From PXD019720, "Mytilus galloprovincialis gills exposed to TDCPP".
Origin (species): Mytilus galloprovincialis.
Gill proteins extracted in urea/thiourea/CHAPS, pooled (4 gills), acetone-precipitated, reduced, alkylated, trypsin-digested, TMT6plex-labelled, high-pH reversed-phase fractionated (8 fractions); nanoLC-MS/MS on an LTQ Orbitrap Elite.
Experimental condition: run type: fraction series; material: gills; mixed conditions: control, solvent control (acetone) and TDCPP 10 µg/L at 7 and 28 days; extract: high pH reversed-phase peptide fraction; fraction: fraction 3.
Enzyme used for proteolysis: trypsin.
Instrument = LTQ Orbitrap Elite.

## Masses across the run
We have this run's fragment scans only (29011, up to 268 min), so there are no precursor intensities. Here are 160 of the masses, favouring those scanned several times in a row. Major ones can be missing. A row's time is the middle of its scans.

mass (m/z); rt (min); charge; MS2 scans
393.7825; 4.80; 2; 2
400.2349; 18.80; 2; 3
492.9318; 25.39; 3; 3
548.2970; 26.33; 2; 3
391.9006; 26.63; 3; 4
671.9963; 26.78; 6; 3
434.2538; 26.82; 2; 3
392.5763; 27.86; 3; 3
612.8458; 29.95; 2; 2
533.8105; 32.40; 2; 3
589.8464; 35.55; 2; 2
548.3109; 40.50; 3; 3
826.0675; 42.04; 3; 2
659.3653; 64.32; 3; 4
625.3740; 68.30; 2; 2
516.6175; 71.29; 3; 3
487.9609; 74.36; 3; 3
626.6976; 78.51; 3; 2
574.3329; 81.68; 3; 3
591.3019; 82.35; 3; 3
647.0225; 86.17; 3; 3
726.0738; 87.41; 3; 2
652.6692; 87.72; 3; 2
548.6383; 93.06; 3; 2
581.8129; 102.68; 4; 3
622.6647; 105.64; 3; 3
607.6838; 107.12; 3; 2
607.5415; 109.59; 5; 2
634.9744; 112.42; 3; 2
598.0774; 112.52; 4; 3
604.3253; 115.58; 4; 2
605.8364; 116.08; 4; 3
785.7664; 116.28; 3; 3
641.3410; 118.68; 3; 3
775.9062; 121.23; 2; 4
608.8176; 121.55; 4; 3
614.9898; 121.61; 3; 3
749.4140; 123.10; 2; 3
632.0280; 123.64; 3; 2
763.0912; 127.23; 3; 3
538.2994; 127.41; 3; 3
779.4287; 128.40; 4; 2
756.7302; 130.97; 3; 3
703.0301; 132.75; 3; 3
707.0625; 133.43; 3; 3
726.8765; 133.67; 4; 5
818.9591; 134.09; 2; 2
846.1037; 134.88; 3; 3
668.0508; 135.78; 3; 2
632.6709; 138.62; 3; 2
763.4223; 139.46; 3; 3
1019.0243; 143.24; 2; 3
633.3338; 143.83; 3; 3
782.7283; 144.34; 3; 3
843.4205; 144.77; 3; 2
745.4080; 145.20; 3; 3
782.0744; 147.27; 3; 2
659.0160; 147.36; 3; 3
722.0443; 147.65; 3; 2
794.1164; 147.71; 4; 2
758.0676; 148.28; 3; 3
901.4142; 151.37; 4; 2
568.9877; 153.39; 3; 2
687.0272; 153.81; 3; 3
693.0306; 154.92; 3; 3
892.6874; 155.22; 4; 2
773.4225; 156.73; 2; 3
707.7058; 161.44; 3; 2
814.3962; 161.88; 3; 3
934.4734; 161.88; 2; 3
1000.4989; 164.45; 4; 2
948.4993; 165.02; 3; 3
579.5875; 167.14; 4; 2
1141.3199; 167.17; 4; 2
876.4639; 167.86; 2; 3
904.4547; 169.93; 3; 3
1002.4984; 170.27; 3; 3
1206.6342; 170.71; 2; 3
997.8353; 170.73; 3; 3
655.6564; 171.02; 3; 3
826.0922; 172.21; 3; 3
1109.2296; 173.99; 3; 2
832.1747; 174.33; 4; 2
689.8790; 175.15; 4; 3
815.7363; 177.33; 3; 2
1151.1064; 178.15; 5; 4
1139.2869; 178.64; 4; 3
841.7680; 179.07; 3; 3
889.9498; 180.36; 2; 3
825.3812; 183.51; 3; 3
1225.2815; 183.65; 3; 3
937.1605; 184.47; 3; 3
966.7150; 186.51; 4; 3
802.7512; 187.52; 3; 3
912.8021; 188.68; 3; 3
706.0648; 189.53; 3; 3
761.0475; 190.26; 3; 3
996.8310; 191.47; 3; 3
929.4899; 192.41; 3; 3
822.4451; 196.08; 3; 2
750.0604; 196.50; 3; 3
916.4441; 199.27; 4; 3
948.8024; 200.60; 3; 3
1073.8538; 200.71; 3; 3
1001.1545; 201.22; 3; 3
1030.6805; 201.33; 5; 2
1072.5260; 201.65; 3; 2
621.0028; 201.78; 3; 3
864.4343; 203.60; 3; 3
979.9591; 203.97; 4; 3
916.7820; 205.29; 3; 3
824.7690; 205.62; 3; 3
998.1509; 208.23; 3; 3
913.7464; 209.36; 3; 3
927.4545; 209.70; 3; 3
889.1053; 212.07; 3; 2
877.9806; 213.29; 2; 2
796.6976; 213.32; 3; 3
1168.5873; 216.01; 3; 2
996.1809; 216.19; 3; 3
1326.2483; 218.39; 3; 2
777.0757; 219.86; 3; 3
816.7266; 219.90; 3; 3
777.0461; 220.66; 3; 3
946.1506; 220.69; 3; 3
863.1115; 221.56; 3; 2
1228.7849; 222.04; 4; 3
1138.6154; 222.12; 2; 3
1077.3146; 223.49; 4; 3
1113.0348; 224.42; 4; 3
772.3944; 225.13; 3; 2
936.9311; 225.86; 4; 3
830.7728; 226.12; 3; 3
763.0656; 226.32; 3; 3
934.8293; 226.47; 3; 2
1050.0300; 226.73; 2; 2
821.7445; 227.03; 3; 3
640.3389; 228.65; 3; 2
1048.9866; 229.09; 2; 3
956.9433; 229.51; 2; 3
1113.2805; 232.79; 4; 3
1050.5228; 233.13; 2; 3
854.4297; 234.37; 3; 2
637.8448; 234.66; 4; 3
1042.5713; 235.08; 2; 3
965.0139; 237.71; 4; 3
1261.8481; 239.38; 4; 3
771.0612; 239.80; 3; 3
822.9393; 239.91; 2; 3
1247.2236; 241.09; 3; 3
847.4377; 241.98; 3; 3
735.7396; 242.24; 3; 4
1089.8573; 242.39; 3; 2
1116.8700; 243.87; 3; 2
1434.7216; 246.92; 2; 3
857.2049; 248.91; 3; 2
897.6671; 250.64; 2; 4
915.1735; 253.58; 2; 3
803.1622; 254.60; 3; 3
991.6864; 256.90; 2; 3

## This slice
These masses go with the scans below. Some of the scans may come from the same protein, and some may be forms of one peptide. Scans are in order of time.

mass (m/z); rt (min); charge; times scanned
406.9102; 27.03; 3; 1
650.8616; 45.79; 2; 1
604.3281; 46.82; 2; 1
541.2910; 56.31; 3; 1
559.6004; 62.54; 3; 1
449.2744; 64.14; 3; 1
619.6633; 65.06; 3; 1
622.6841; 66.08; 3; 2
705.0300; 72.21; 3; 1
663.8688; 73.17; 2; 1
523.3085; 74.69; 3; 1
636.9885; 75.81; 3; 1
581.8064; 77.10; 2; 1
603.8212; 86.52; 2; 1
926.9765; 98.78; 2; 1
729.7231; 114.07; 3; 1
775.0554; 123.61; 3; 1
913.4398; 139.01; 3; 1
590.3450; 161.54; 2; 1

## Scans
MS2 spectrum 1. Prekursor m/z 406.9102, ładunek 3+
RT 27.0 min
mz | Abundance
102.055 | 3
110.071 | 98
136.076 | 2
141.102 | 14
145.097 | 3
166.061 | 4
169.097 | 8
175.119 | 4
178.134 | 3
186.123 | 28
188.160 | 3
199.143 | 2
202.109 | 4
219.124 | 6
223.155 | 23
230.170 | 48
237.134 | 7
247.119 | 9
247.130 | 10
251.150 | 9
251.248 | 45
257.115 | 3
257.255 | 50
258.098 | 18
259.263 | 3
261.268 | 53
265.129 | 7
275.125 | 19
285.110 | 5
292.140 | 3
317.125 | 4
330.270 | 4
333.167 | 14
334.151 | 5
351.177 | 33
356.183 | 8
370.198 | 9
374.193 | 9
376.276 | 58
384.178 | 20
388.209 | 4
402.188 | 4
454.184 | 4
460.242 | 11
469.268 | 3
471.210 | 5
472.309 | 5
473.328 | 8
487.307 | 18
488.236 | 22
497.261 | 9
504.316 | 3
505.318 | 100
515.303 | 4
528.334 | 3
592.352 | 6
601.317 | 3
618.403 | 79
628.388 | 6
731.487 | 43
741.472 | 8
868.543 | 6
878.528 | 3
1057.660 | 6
Peak labels: {"y2": 505.32, "imm(H)": 110.07, "y3": 618.40, "y1": 376.28, "tag ion": 230.17, "y4": 731.49, "b3": 351.18, "a2": 186.12, "internal HI-CO": 223.16, "b4": 488.24, "internal HH": 275.13, "y2-H2O": 487.31, "b3-H2O": 333.17, "a4": 460.24, "internal HH-CO": 247.13, "internal VHH": 374.19, "internal HI": 251.15, "internal VH": 237.13, "y5": 868.54, "b3-NH3": 334.15, "b4-NH3": 471.21, "internal HHI": 388.21, "imm(E)": 102.06, "b5": 601.32}
Putative IDs:
#1 NVHHIIEK(+229.16) - confident, 99%
Protein: C1q domain-containing protein (MGAL_10B068460, A0A8B6BRR3)

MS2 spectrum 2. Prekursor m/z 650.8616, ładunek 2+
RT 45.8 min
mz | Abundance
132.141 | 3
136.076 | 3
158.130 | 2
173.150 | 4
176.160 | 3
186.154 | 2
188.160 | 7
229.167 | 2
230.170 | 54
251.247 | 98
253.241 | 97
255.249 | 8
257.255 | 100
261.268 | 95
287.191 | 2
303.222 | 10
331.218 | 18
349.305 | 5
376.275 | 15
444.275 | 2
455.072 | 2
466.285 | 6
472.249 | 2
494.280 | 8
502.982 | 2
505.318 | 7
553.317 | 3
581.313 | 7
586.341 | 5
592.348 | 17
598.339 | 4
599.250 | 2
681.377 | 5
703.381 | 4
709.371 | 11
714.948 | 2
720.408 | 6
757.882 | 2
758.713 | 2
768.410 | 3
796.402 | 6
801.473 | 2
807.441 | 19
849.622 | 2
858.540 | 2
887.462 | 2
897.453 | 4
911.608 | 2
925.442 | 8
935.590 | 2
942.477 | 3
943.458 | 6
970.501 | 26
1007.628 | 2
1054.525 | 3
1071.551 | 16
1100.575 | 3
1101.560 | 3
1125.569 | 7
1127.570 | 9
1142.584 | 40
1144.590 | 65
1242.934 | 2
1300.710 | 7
Peak labels: {"tag ion": 230.17, "y6": 970.50, "y5": 807.44, "b1": 331.22, "y3": 592.35, "y1": 376.28, "b4": 709.37, "a1": 303.22, "b6": 925.44, "b2": 494.28, "precursor": 1300.71, "y2": 505.32, "b3": 581.31, "y4": 720.41, "a2": 466.29, "b5": 796.40, "a4": 681.38, "y4-NH3": 703.38, "a6": 897.45, "a5": 768.41, "a3": 553.32, "imm(Y)": 136.08}
Putative IDs:
#1 (+229.16)-TYSQSEK(+229.16) - confident, 99%
Protein: CSD domain-containing protein (MGAL_10B093451, A0A8B6EPF3)

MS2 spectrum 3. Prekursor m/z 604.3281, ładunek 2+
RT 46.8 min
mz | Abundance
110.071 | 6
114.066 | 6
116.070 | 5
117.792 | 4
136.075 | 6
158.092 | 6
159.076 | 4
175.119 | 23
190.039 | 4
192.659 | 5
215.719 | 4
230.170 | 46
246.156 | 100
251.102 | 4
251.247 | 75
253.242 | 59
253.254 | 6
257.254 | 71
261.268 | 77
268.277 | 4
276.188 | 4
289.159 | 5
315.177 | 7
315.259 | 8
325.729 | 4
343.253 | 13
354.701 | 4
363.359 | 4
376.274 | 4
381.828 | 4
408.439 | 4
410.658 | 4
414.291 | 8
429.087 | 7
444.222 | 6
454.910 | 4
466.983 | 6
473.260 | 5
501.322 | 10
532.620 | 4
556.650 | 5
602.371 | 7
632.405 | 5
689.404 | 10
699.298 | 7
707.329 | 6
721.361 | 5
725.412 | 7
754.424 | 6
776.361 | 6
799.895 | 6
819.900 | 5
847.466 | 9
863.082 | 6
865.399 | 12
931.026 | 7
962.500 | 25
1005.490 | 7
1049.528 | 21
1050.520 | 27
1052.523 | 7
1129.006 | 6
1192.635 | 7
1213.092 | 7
Peak labels: {"y2": 246.16, "tag ion": 230.17, "b8": 962.50, "y1": 175.12, "b1": 343.25, "y9": 865.40, "b3": 501.32, "b5": 689.40, "b7": 847.47, "b2": 414.29, "a1": 315.26, "b4": 602.37, "y1-NH3": 158.09, "y7": 707.33, "y8-H2O": 776.36}
Putative IDs:
#1 (+229.16)-LASTSASN(+0.98)AR - confident, 99%
Protein: Drebrin-like protein (MGAL_10B017490, A0A8B6H197)

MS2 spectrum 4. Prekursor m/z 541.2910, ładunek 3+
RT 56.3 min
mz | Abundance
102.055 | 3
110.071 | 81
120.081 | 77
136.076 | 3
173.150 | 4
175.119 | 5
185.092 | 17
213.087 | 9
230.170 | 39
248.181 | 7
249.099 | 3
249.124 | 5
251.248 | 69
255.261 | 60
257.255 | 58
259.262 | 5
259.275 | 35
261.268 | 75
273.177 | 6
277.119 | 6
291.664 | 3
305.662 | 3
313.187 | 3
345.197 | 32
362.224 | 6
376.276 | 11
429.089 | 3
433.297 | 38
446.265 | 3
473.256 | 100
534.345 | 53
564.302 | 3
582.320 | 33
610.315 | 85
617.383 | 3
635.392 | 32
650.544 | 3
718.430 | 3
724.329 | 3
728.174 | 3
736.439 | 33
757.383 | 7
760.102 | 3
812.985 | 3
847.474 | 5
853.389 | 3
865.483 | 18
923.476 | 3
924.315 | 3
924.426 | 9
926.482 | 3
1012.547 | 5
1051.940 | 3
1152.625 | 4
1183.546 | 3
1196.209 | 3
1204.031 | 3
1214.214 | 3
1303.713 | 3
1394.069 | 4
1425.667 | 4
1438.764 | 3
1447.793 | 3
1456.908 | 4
Peak labels: {"b2": 473.26, "b3": 610.32, "imm(H)": 110.07, "imm(F)": 120.08, "y3": 534.35, "tag ion": 230.17, "y2": 433.30, "y5": 736.44, "a3": 582.32, "b1": 345.20, "y4": 635.39, "y6": 865.48, "y1": 376.28, "b4": 757.38, "internal FE": 277.12, "y7": 1012.55, "internal FE-CO": 249.12, "y6-H2O": 847.47, "y4-H2O": 617.38, "b3++": 305.66, "imm(E)": 102.06, "y5-H2O": 718.43}
Putative IDs:
#1 (+229.16)-DQHFETTTGK(+229.16) - confident, 99%
Protein: Uncharacterized protein (MGAL_10B045587, A0A8B6D2K8)

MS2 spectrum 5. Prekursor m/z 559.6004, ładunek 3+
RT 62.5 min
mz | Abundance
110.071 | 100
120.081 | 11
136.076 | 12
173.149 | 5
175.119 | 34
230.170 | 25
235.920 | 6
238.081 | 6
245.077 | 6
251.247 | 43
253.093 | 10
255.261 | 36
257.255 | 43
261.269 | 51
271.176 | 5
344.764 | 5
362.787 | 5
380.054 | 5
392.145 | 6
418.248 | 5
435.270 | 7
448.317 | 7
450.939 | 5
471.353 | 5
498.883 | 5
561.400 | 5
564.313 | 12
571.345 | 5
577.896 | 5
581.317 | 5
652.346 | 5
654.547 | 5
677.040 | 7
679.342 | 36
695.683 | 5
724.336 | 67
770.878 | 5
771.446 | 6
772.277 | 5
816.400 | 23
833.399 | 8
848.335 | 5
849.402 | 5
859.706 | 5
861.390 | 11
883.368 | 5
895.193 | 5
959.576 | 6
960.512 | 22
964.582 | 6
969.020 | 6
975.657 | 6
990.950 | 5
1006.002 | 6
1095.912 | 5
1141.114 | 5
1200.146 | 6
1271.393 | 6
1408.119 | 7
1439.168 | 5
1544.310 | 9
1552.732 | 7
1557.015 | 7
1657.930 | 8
Peak labels: {"imm(H)": 110.07, "b4": 724.34, "y5": 679.34, "y1": 175.12, "tag ion": 230.17, "y6": 816.40, "imm(Y)": 136.08, "y4": 564.31, "b5": 861.39, "imm(F)": 120.08, "internal DH": 253.09, "a5": 833.40, "y3": 435.27, "internal DE": 245.08, "internal DEF": 392.15, "a3": 581.32, "a2": 418.25, "y2-NH3": 271.18}
Putative IDs:
#1 (+229.16)-SEYDHHDEFLR - confident, 99%
Protein: Uncharacterized protein (MGAL_10B084806, A0A8B6GUZ7)

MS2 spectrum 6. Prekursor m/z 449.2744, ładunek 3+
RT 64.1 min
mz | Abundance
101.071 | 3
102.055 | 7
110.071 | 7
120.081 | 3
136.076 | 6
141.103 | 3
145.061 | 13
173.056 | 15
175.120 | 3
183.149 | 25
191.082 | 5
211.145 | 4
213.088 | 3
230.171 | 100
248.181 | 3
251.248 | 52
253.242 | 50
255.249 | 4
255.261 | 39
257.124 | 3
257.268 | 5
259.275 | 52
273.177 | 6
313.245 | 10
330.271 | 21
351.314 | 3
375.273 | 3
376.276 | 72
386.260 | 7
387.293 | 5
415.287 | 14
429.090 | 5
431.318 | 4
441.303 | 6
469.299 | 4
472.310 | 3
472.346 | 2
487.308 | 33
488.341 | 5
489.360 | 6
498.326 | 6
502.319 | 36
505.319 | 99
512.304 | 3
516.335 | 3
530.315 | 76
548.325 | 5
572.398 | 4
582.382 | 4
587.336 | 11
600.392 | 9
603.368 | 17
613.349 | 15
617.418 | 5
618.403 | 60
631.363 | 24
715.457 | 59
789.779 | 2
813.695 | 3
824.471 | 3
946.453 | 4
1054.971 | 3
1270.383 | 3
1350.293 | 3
Peak labels: {"tag ion": 230.17, "y2": 505.32, "b3": 530.32, "y1": 376.28, "y3": 618.40, "y4": 715.46, "a3": 502.32, "y2-H2O": 487.31, "internal PI-CO": 183.15, "b4": 631.36, "a4": 603.37, "b2": 173.06, "b4-H2O": 613.35, "internal GK(+229.16)": 415.29, "a2": 145.06, "y3-H2O": 600.39, "imm(E)": 102.06, "internal GK(+229.16)T-H2O": 498.33, "internal GK(+229.16)-CO": 387.29, "internal PI": 211.15, "internal GK(+229.16)T": 516.34, "b6-NH3": 824.47, "b3-H2O": 512.30}
Putative IDs:
#1 DGK(+229.16)TPIEK(+229.16) - confident, 99%
Protein: EF-hand domain-containing protein (MGAL_10B070001, A0A8B6H0P3)

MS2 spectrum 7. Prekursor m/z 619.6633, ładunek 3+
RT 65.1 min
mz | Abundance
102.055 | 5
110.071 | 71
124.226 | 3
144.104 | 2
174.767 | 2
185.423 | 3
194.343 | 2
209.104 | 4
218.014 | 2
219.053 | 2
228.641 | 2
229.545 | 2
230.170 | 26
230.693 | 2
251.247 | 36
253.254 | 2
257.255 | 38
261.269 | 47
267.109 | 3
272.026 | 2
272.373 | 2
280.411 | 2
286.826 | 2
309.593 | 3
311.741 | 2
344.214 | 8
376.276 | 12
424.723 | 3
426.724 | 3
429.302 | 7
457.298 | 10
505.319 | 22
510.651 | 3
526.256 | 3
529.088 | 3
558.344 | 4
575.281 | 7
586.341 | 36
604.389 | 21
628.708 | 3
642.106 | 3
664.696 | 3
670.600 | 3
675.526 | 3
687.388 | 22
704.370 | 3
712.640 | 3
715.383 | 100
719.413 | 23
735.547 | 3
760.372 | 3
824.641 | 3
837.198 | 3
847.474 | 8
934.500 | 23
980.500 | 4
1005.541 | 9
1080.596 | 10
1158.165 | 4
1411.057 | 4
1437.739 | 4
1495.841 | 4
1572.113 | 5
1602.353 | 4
Peak labels: {"b4": 715.38, "imm(H)": 110.07, "b3": 586.34, "tag ion": 230.17, "y6": 934.50, "y4": 719.41, "y2": 505.32, "a4": 687.39, "y3": 604.39, "y1": 376.28, "b2": 457.30, "y7": 1005.54, "b1": 344.21, "y5": 847.47, "a2": 429.30, "imm(E)": 102.06, "a3": 558.34, "internal HA": 209.10, "b5++": 426.72, "internal EH": 267.11}
Putative IDs:
#1 (+229.16)-NIEEHASQDVEK(+229.16) - confident, 99%
Protein: Ras-related protein Rab-8A (MGAL_10B080464, A0A8B6CVN8)

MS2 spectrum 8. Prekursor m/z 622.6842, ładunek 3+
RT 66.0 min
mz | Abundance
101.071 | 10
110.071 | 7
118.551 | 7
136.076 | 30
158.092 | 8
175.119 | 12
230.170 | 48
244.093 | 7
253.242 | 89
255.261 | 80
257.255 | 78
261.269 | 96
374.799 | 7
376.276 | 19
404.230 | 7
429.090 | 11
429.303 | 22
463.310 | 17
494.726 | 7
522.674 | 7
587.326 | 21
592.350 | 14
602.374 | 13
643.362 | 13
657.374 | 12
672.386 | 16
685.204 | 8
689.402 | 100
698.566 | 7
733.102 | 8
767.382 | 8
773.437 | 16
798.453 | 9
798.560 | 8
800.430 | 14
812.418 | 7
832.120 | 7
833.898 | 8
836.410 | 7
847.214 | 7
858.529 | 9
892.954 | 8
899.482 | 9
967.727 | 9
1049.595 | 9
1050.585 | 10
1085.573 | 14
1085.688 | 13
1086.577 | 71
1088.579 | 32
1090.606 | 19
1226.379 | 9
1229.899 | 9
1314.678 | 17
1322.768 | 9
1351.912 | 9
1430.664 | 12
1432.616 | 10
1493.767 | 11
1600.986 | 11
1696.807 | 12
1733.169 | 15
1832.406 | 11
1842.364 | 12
Peak labels: {"y4": 689.40, "tag ion": 230.17, "imm(Y)": 136.08, "b2": 429.30, "y1": 376.28, "y2": 463.31, "b5": 773.44, "b4": 672.39, "y3": 592.35, "y5-NH3": 800.43, "imm(Q)": 101.07, "b7": 1049.60}
Putative IDs:
#1 AK(+229.16)NETLYQPESK(+229.16) - confident, 99%
Protein: Uncharacterized protein (MGAL_10B084806, A0A8B6GUZ7)

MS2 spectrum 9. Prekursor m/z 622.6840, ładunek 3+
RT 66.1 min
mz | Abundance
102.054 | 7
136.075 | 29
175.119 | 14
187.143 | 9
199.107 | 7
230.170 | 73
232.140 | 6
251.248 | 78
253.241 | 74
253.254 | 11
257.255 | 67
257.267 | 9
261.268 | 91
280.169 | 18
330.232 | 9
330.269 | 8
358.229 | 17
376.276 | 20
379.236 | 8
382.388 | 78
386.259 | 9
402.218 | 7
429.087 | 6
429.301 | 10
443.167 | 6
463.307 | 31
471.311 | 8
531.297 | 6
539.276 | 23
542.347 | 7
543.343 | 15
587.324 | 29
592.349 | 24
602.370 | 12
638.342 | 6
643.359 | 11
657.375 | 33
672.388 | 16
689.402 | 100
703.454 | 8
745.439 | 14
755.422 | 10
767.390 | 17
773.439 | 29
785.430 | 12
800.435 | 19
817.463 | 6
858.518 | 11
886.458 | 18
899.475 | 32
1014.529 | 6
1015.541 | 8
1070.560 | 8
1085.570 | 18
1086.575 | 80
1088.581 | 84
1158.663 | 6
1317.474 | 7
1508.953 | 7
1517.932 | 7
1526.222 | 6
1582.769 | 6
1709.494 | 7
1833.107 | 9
The same precursor as scan 8 and at about the same time. Recurring here: that scan's b2, b4, b5, y1, y2, y3 and y4.
Peak labels: {"y4": 689.40, "tag ion": 230.17, "y2": 463.31, "imm(Y)": 136.08, "b5": 773.44, "y3": 592.35, "y1": 376.28, "y5-NH3": 800.44, "b4": 672.39, "b3": 543.34, "a5": 745.44, "b2": 429.30, "b5-H2O": 755.42, "imm(E)": 102.05, "y5": 817.46}
Putative IDs:
#1 AK(+229.16)NETLYQPESK(+229.16) - confident, 99%
Protein: Uncharacterized protein (MGAL_10B084806, A0A8B6GUZ7)

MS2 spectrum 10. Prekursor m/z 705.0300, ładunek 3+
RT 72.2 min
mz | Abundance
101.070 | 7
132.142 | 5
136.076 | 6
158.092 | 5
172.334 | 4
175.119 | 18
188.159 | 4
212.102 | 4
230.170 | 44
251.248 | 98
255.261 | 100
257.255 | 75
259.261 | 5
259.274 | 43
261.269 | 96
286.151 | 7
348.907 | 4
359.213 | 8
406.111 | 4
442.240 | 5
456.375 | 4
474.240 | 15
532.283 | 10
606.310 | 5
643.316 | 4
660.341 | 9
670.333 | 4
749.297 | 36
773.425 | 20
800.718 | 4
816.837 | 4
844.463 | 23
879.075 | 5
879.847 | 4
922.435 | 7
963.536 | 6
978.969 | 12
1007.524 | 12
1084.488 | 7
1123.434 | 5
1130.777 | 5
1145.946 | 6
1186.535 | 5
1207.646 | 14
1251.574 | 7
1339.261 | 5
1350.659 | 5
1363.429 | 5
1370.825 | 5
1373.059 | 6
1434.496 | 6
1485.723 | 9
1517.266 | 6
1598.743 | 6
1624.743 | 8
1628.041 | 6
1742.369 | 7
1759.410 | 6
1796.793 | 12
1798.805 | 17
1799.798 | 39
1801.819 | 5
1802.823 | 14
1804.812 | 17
Peak labels: {"tag ion": 230.17, "b4": 749.30, "y7": 844.46, "y6": 773.43, "y1": 175.12, "b2": 474.24, "y8": 1007.52, "y4": 532.28, "y5": 660.34, "b1": 359.21, "imm(Q)": 101.07, "y2-NH3": 286.15, "imm(Y)": 136.08, "y1-NH3": 158.09, "y5-NH3": 643.32}
Putative IDs:
#1 (+229.16)-EDC(+57.02)DK(+229.16)YALQTQQR - confident, 99%
Protein: Acetyl-CoA acyltransferase 2 (MGAL_10B023465, A0A8B6C5G7)

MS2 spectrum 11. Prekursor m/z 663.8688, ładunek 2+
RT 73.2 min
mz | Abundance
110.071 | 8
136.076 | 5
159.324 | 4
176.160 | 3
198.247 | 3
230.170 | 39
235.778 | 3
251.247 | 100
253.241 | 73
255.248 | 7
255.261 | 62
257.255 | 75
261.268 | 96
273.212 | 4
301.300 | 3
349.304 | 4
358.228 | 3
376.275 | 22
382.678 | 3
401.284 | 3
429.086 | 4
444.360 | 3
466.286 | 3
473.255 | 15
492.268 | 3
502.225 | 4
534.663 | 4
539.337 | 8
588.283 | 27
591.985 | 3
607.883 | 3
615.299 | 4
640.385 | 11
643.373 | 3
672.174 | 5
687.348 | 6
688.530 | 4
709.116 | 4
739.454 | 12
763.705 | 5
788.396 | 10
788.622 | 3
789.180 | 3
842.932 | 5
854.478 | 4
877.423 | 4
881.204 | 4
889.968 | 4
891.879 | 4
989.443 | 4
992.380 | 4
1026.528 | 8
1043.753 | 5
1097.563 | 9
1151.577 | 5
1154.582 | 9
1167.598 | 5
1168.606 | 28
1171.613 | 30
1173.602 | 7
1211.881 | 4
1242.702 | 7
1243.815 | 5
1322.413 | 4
Peak labels: {"tag ion": 230.17, "b4": 588.28, "y1": 376.28, "b3": 473.26, "y4": 739.45, "y3": 640.39, "b6": 788.40, "y7": 1026.53, "y2": 539.34, "b5": 687.35, "imm(Y)": 136.08, "a1": 273.21, "y5": 854.48, "b2": 358.23}
Putative IDs:
#1 (+229.16)-AGDDVTYK(+229.16) - confident, 99%
Protein: CSD domain-containing protein (MGAL_10B093451, A0A8B6EPF3)

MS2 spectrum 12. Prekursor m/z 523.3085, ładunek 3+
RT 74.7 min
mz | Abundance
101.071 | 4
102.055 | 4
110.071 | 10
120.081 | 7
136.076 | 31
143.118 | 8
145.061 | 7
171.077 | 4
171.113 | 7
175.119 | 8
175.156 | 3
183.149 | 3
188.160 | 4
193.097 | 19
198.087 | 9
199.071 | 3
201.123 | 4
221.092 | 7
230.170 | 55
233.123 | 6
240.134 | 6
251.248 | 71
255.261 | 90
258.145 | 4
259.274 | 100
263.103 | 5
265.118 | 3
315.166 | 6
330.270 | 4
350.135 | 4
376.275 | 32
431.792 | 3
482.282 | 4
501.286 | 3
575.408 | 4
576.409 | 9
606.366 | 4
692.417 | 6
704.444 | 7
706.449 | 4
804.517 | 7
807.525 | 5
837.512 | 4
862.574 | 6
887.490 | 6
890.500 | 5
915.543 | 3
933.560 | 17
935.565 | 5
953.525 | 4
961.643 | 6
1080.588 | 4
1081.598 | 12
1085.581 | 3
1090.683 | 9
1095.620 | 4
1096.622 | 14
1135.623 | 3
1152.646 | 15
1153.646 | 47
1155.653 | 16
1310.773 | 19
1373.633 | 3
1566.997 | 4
Peak labels: {"tag ion": 230.17, "y1": 376.28, "imm(Y)": 136.08, "y7": 1310.77, "y5": 1090.68, "b2": 145.06, "b3-H2O": 240.13, "b4": 315.17, "y3": 862.57, "y4": 961.64, "b3": 258.15, "imm(E)": 102.06, "y3++": 431.79}
Putative IDs:
#1 SGLGYEVEK(+229.16)K(+229.16) - confident, 99%
Protein: Transgelin-like protein-6 (A0A0K0YB42)

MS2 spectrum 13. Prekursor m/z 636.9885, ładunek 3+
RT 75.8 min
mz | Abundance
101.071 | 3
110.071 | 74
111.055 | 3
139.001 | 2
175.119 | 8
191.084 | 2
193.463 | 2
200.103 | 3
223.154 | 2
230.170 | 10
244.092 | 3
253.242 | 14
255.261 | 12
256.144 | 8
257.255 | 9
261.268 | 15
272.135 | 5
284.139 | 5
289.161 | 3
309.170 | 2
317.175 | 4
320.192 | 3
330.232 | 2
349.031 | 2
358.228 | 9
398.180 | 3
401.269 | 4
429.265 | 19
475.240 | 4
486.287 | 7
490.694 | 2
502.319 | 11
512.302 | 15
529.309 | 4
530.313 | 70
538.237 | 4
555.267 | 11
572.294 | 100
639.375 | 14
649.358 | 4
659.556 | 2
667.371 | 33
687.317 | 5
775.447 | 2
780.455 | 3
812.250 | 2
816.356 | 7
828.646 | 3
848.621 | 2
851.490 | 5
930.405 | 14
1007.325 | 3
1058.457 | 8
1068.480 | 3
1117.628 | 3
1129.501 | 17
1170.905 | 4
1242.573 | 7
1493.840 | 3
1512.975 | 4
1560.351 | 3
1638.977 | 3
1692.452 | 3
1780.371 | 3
Peak labels: {"y4": 572.29, "imm(H)": 110.07, "b3": 530.31, "b4": 667.37, "b2": 429.27, "y9": 1129.50, "b3-H2O": 512.30, "y7": 930.41, "a4": 639.38, "a3": 502.32, "y4-NH3": 555.27, "tag ion": 230.17, "b1": 358.23, "internal PW-CO": 256.14, "y1": 175.12, "y8": 1058.46, "y10": 1242.57, "y6": 816.36, "internal PW": 284.14, "y2-NH3": 272.14, "y5": 687.32, "b6": 851.49, "a2": 401.27, "y3": 475.24, "b4-H2O": 649.36, "y2": 289.16, "b5": 780.46, "internal PWN": 398.18, "internal NE": 244.09, "internal AQ": 200.10, "imm(Q)": 101.07, "a1": 330.23}
Putative IDs:
#1 (+229.16)-QATHLAQNEDPWNR - confident, 99%
Protein: Uncharacterized protein (MGAL_10B084806, A0A8B6GUZ7)

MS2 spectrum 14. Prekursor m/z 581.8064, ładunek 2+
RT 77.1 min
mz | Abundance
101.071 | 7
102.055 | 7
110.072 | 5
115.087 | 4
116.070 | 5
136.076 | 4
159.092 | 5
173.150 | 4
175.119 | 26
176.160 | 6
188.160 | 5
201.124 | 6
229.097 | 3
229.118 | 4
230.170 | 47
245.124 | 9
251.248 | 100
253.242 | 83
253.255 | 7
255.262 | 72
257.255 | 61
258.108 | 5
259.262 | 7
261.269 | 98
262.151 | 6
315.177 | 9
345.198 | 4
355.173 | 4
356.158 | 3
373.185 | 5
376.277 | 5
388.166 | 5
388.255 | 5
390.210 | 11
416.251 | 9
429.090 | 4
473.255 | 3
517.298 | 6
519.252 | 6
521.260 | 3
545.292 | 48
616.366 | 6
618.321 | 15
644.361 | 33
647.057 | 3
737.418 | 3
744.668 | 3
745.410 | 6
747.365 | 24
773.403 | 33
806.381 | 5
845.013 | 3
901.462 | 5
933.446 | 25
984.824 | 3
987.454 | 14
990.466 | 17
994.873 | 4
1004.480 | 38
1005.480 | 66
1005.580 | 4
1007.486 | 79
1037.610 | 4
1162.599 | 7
Peak labels: {"b2": 545.29, "tag ion": 230.17, "b4": 773.40, "b3": 644.36, "y1": 175.12, "y6": 747.37, "y5": 618.32, "y3": 390.21, "b1": 416.25, "y2-NH3": 245.12, "precursor": 1162.60, "imm(Q)": 101.07, "imm(E)": 102.06, "a2": 517.30, "y2": 262.15, "a3": 616.37, "y4": 519.25, "a4": 745.41, "b5": 901.46, "imm(W)": 159.09, "y3-NH3": 373.19, "a1": 388.26}
Putative IDs:
#1 (+229.16)-WEVEQSR - confident, 99%
Protein: Drebrin-like protein (MGAL_10B017490, A0A8B6H197)

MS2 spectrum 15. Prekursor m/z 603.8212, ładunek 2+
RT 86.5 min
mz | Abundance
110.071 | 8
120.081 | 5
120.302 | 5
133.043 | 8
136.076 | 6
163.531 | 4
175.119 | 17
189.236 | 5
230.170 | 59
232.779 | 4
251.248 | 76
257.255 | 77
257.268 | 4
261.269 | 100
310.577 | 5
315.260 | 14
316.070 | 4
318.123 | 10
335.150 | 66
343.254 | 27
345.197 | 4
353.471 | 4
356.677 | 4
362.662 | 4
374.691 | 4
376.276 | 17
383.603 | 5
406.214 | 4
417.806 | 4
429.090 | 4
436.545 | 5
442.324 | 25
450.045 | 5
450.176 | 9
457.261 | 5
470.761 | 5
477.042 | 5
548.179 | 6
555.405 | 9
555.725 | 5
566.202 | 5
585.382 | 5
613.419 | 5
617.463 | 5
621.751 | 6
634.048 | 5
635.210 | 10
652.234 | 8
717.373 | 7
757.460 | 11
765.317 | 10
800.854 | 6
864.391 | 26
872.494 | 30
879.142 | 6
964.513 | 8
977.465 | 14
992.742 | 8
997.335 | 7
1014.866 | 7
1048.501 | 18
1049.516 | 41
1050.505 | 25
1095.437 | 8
Peak labels: {"y2": 335.15, "tag ion": 230.17, "b6": 872.49, "b1": 343.25, "y7": 864.39, "b2": 442.32, "y1": 175.12, "a1": 315.26, "b5": 757.46, "y2-NH3": 318.12, "y6": 765.32, "y5-NH3": 635.21, "y3": 450.18, "b3": 555.41, "y5": 652.23, "imm(C(cam))": 133.04, "y4-NH3": 548.18}
Putative IDs:
#1 (+229.16)-IVISDDC(+57.02)R - confident, 99%
Protein: Uncharacterized protein (MGAL_10B015311, A0A8B6D1M3)

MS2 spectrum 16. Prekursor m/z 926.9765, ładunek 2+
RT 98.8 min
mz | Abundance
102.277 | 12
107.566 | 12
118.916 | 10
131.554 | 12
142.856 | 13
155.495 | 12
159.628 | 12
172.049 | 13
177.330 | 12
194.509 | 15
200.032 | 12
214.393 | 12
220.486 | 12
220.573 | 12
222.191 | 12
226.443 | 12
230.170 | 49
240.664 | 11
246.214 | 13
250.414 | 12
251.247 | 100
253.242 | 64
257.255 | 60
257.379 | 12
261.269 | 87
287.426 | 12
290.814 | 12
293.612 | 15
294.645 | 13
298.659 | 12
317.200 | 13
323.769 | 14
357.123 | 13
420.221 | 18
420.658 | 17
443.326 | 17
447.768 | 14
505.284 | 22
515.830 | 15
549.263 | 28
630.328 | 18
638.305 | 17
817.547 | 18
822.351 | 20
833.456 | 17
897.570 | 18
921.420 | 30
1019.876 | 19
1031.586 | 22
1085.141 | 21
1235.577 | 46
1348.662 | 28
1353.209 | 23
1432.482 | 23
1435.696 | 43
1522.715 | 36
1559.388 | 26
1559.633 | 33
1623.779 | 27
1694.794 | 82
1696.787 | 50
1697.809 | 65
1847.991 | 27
Peak labels: {"tag ion": 230.17, "y12": 1235.58, "y14": 1435.70, "y15": 1522.72, "y9": 921.42, "y5": 549.26, "y13": 1348.66, "b3": 505.28, "b8": 1031.59, "y8": 822.35, "y4": 420.22, "b6": 833.46}
Putative IDs:
#1 (+229.16)-TSSLSQVVTGDESGTR - confident, 99%
Protein: ATP-citrate synthase (MGAL_10B008351, A0A8B6DV70)

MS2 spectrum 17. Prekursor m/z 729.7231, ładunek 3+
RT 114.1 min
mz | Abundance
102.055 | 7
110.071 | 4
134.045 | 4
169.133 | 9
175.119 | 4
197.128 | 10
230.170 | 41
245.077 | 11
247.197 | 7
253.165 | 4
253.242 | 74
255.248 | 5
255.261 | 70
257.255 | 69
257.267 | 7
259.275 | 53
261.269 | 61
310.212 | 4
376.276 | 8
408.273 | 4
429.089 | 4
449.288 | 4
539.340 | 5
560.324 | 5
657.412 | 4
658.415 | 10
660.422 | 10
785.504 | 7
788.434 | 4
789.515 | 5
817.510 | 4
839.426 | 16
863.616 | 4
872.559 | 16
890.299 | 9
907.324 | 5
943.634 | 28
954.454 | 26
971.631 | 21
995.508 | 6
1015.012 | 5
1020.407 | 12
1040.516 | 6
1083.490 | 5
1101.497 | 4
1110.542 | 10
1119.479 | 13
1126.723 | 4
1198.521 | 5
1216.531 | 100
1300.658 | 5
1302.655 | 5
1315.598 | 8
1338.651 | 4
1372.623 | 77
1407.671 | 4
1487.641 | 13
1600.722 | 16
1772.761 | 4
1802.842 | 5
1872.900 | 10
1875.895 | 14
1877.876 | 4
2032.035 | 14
Peak labels: {"y10": 1216.53, "y12": 1372.62, "tag ion": 230.17, "a5": 943.63, "b5": 971.63, "y14": 1600.72, "b4": 872.56, "y9": 1119.48, "y13": 1487.64, "y8": 1020.41, "y2-H2O": 245.08, "y7-NH3": 890.30, "y11": 1315.60, "imm(E)": 102.06, "y10-H2O": 1198.52, "y7": 907.32, "b3++": 408.27, "y1": 134.05, "internal PVI": 310.21}
Putative IDs:
#1 (+229.16)-K(+229.16)LDGVPVIREEDDED - confident, 99%
Protein: Dynein axonemal light chain 1 (MGAL_10B006083, A0A8B6GI86)

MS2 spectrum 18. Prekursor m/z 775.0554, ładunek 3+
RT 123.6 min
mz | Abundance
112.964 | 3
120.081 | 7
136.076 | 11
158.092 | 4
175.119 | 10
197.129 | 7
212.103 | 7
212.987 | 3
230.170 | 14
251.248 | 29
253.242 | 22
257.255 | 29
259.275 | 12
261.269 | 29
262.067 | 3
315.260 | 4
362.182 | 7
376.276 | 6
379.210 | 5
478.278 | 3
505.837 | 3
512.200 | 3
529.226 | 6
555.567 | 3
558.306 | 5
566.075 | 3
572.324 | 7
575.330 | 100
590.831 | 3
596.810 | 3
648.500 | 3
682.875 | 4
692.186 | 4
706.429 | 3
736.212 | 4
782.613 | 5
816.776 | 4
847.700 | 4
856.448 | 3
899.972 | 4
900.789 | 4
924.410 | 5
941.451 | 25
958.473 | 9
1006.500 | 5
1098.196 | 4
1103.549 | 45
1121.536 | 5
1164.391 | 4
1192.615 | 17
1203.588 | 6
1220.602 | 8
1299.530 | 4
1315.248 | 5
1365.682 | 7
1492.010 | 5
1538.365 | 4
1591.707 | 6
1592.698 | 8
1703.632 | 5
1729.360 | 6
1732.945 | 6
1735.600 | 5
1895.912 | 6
Peak labels: {"y5": 575.33, "y10": 1103.55, "b6-NH3": 941.45, "a8": 1192.62, "tag ion": 230.17, "imm(Y)": 136.08, "y1": 175.12, "b6": 958.47, "b8": 1220.60, "y12": 1365.68, "y3-NH3": 362.18, "b3": 572.32, "internal PN": 212.10, "internal VP": 197.13, "imm(F)": 120.08, "b8-NH3": 1203.59, "internal PNTTD": 529.23, "y9": 1006.50, "y5-NH3": 558.31, "y3": 379.21, "b7": 1121.54, "y1-NH3": 158.09, "a1": 315.26, "y4": 478.28}
Putative IDs:
#1 (+229.16)-INDRDDYVPNTTDPVFGR - confident, 99%
Protein: C2 domain-containing protein (MGAL_10B067015, A0A8B6FZ76)

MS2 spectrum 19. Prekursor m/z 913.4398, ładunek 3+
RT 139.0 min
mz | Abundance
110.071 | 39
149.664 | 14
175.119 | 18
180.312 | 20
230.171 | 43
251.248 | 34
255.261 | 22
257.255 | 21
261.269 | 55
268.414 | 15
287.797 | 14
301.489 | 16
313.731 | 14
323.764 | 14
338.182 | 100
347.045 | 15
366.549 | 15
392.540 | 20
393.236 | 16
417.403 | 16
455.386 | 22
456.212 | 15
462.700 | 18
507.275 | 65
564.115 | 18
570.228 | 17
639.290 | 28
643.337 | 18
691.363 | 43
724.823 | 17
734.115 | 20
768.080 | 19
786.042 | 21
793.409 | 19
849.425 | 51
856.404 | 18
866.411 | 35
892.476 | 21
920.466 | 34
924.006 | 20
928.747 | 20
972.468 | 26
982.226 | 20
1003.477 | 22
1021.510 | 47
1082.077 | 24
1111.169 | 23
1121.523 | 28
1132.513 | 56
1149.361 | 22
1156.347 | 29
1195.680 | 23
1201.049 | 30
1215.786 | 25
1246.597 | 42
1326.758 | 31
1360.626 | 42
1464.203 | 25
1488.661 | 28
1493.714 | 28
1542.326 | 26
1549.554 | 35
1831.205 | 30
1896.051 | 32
Peak labels: {"y2": 338.18, "b2": 507.28, "y8": 1132.51, "b6": 849.43, "b8": 1021.51, "tag ion": 230.17, "b4": 691.36, "y10": 1360.63, "imm(H)": 110.07, "y6": 866.41, "b7": 920.47, "b19++": 1201.05, "y4": 639.29, "b12": 1493.71, "y11": 1488.66, "y7": 1003.48, "a7": 892.48, "y1": 175.12, "b1": 393.24}
Putative IDs:
#1 (+229.16)-YNPSTGATTQQDLEHNLWDYR - confident, 99%
Protein: EGF-like domain-containing protein (MGAL_10B062328, A0A8B6BRB5)

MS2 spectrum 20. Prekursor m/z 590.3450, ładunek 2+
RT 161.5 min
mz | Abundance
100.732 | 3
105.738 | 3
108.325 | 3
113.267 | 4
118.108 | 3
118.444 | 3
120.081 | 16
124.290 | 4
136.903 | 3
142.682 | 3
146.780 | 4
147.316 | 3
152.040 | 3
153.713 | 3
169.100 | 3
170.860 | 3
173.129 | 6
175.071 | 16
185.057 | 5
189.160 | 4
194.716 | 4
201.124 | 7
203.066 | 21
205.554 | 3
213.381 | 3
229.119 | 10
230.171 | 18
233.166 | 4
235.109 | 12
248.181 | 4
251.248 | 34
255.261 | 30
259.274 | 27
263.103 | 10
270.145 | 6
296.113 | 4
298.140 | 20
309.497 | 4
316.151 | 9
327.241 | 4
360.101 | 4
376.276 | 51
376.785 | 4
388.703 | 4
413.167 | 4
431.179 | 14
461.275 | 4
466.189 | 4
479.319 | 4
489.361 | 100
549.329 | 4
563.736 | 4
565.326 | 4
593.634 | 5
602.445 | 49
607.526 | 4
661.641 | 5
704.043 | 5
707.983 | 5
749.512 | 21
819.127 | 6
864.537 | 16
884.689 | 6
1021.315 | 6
Peak labels: {"y2": 489.36, "y1": 376.28, "y3": 602.45, "y4": 749.51, "b2": 203.07, "b3-H2O": 298.14, "tag ion": 230.17, "imm(F)": 120.08, "y5": 864.54, "a2": 175.07, "b4": 431.18, "internal DF-CO": 235.11, "internal LD": 229.12, "internal DF": 263.10, "b3": 316.15, "internal SL": 201.12, "internal SL-CO": 173.13, "b2-H2O": 185.06, "b4-H2O": 413.17}
Putative IDs:
#1 DSLDFILK(+229.16) - confident, 99%
Protein: Uncharacterized protein (MGAL_10B084806, A0A8B6GUZ7)

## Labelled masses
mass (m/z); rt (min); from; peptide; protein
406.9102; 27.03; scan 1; NVHHIIEK(+229.16); C1q domain-containing protein (A0A8B6BRR3)
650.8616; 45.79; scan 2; (+229.16)-TYSQSEK(+229.16); CSD domain-containing protein (A0A8B6EPF3)
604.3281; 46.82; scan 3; (+229.16)-LASTSASN(+0.98)AR; Drebrin-like protein (A0A8B6H197)
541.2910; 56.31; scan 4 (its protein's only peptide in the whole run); (+229.16)-DQHFETTTGK(+229.16); Uncharacterized protein (A0A8B6D2K8) (rests on one peptide)
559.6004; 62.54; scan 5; (+229.16)-SEYDHHDEFLR; Uncharacterized protein (A0A8B6GUZ7)
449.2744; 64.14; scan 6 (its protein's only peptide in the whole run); DGK(+229.16)TPIEK(+229.16); EF-hand domain-containing protein (A0A8B6H0P3) (rests on one peptide)
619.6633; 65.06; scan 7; (+229.16)-NIEEHASQDVEK(+229.16); Ras-related protein Rab-8A (A0A8B6CVN8)
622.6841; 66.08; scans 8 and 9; AK(+229.16)NETLYQPESK(+229.16); Uncharacterized protein (A0A8B6GUZ7)
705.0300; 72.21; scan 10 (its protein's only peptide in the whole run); (+229.16)-EDC(+57.02)DK(+229.16)YALQTQQR; Acetyl-CoA acyltransferase 2 (A0A8B6C5G7) (rests on one peptide)
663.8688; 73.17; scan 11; (+229.16)-AGDDVTYK(+229.16); CSD domain-containing protein (A0A8B6EPF3)
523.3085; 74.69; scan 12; SGLGYEVEK(+229.16)K(+229.16); Transgelin-like protein-6 (A0A0K0YB42)
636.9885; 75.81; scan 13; (+229.16)-QATHLAQNEDPWNR; Uncharacterized protein (A0A8B6GUZ7)
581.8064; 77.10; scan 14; (+229.16)-WEVEQSR; Drebrin-like protein (A0A8B6H197)
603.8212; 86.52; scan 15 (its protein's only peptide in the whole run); (+229.16)-IVISDDC(+57.02)R; Uncharacterized protein (A0A8B6D1M3) (rests on one peptide)
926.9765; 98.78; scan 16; (+229.16)-TSSLSQVVTGDESGTR; ATP-citrate synthase (A0A8B6DV70)
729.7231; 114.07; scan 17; (+229.16)-K(+229.16)LDGVPVIREEDDED; Dynein axonemal light chain 1 (A0A8B6GI86)
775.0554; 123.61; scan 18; (+229.16)-INDRDDYVPNTTDPVFGR; C2 domain-containing protein (A0A8B6FZ76)
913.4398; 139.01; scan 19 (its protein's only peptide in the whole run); (+229.16)-YNPSTGATTQQDLEHNLWDYR; EGF-like domain-containing protein (A0A8B6BRB5) (rests on one peptide)
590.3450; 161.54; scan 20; DSLDFILK(+229.16); Uncharacterized protein (A0A8B6GUZ7)

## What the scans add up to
- Scans 2 and 11: 2 peptides of CSD domain-containing protein (MGAL_10B093451, A0A8B6EPF3). These scans cover residues 39-45 and 92-99 of its 142 residues.
- Scans 3 and 14: 2 peptides of Drebrin-like protein (MGAL_10B017490, A0A8B6H197). These scans cover residues 252-258 and 284-293 of its 547 residues.
- Scans 5, 8, 9, 13 and 20: 4 peptides of Uncharacterized protein (MGAL_10B084806, A0A8B6GUZ7). These scans cover residues 36-49 and 73-103 of its 170 residues.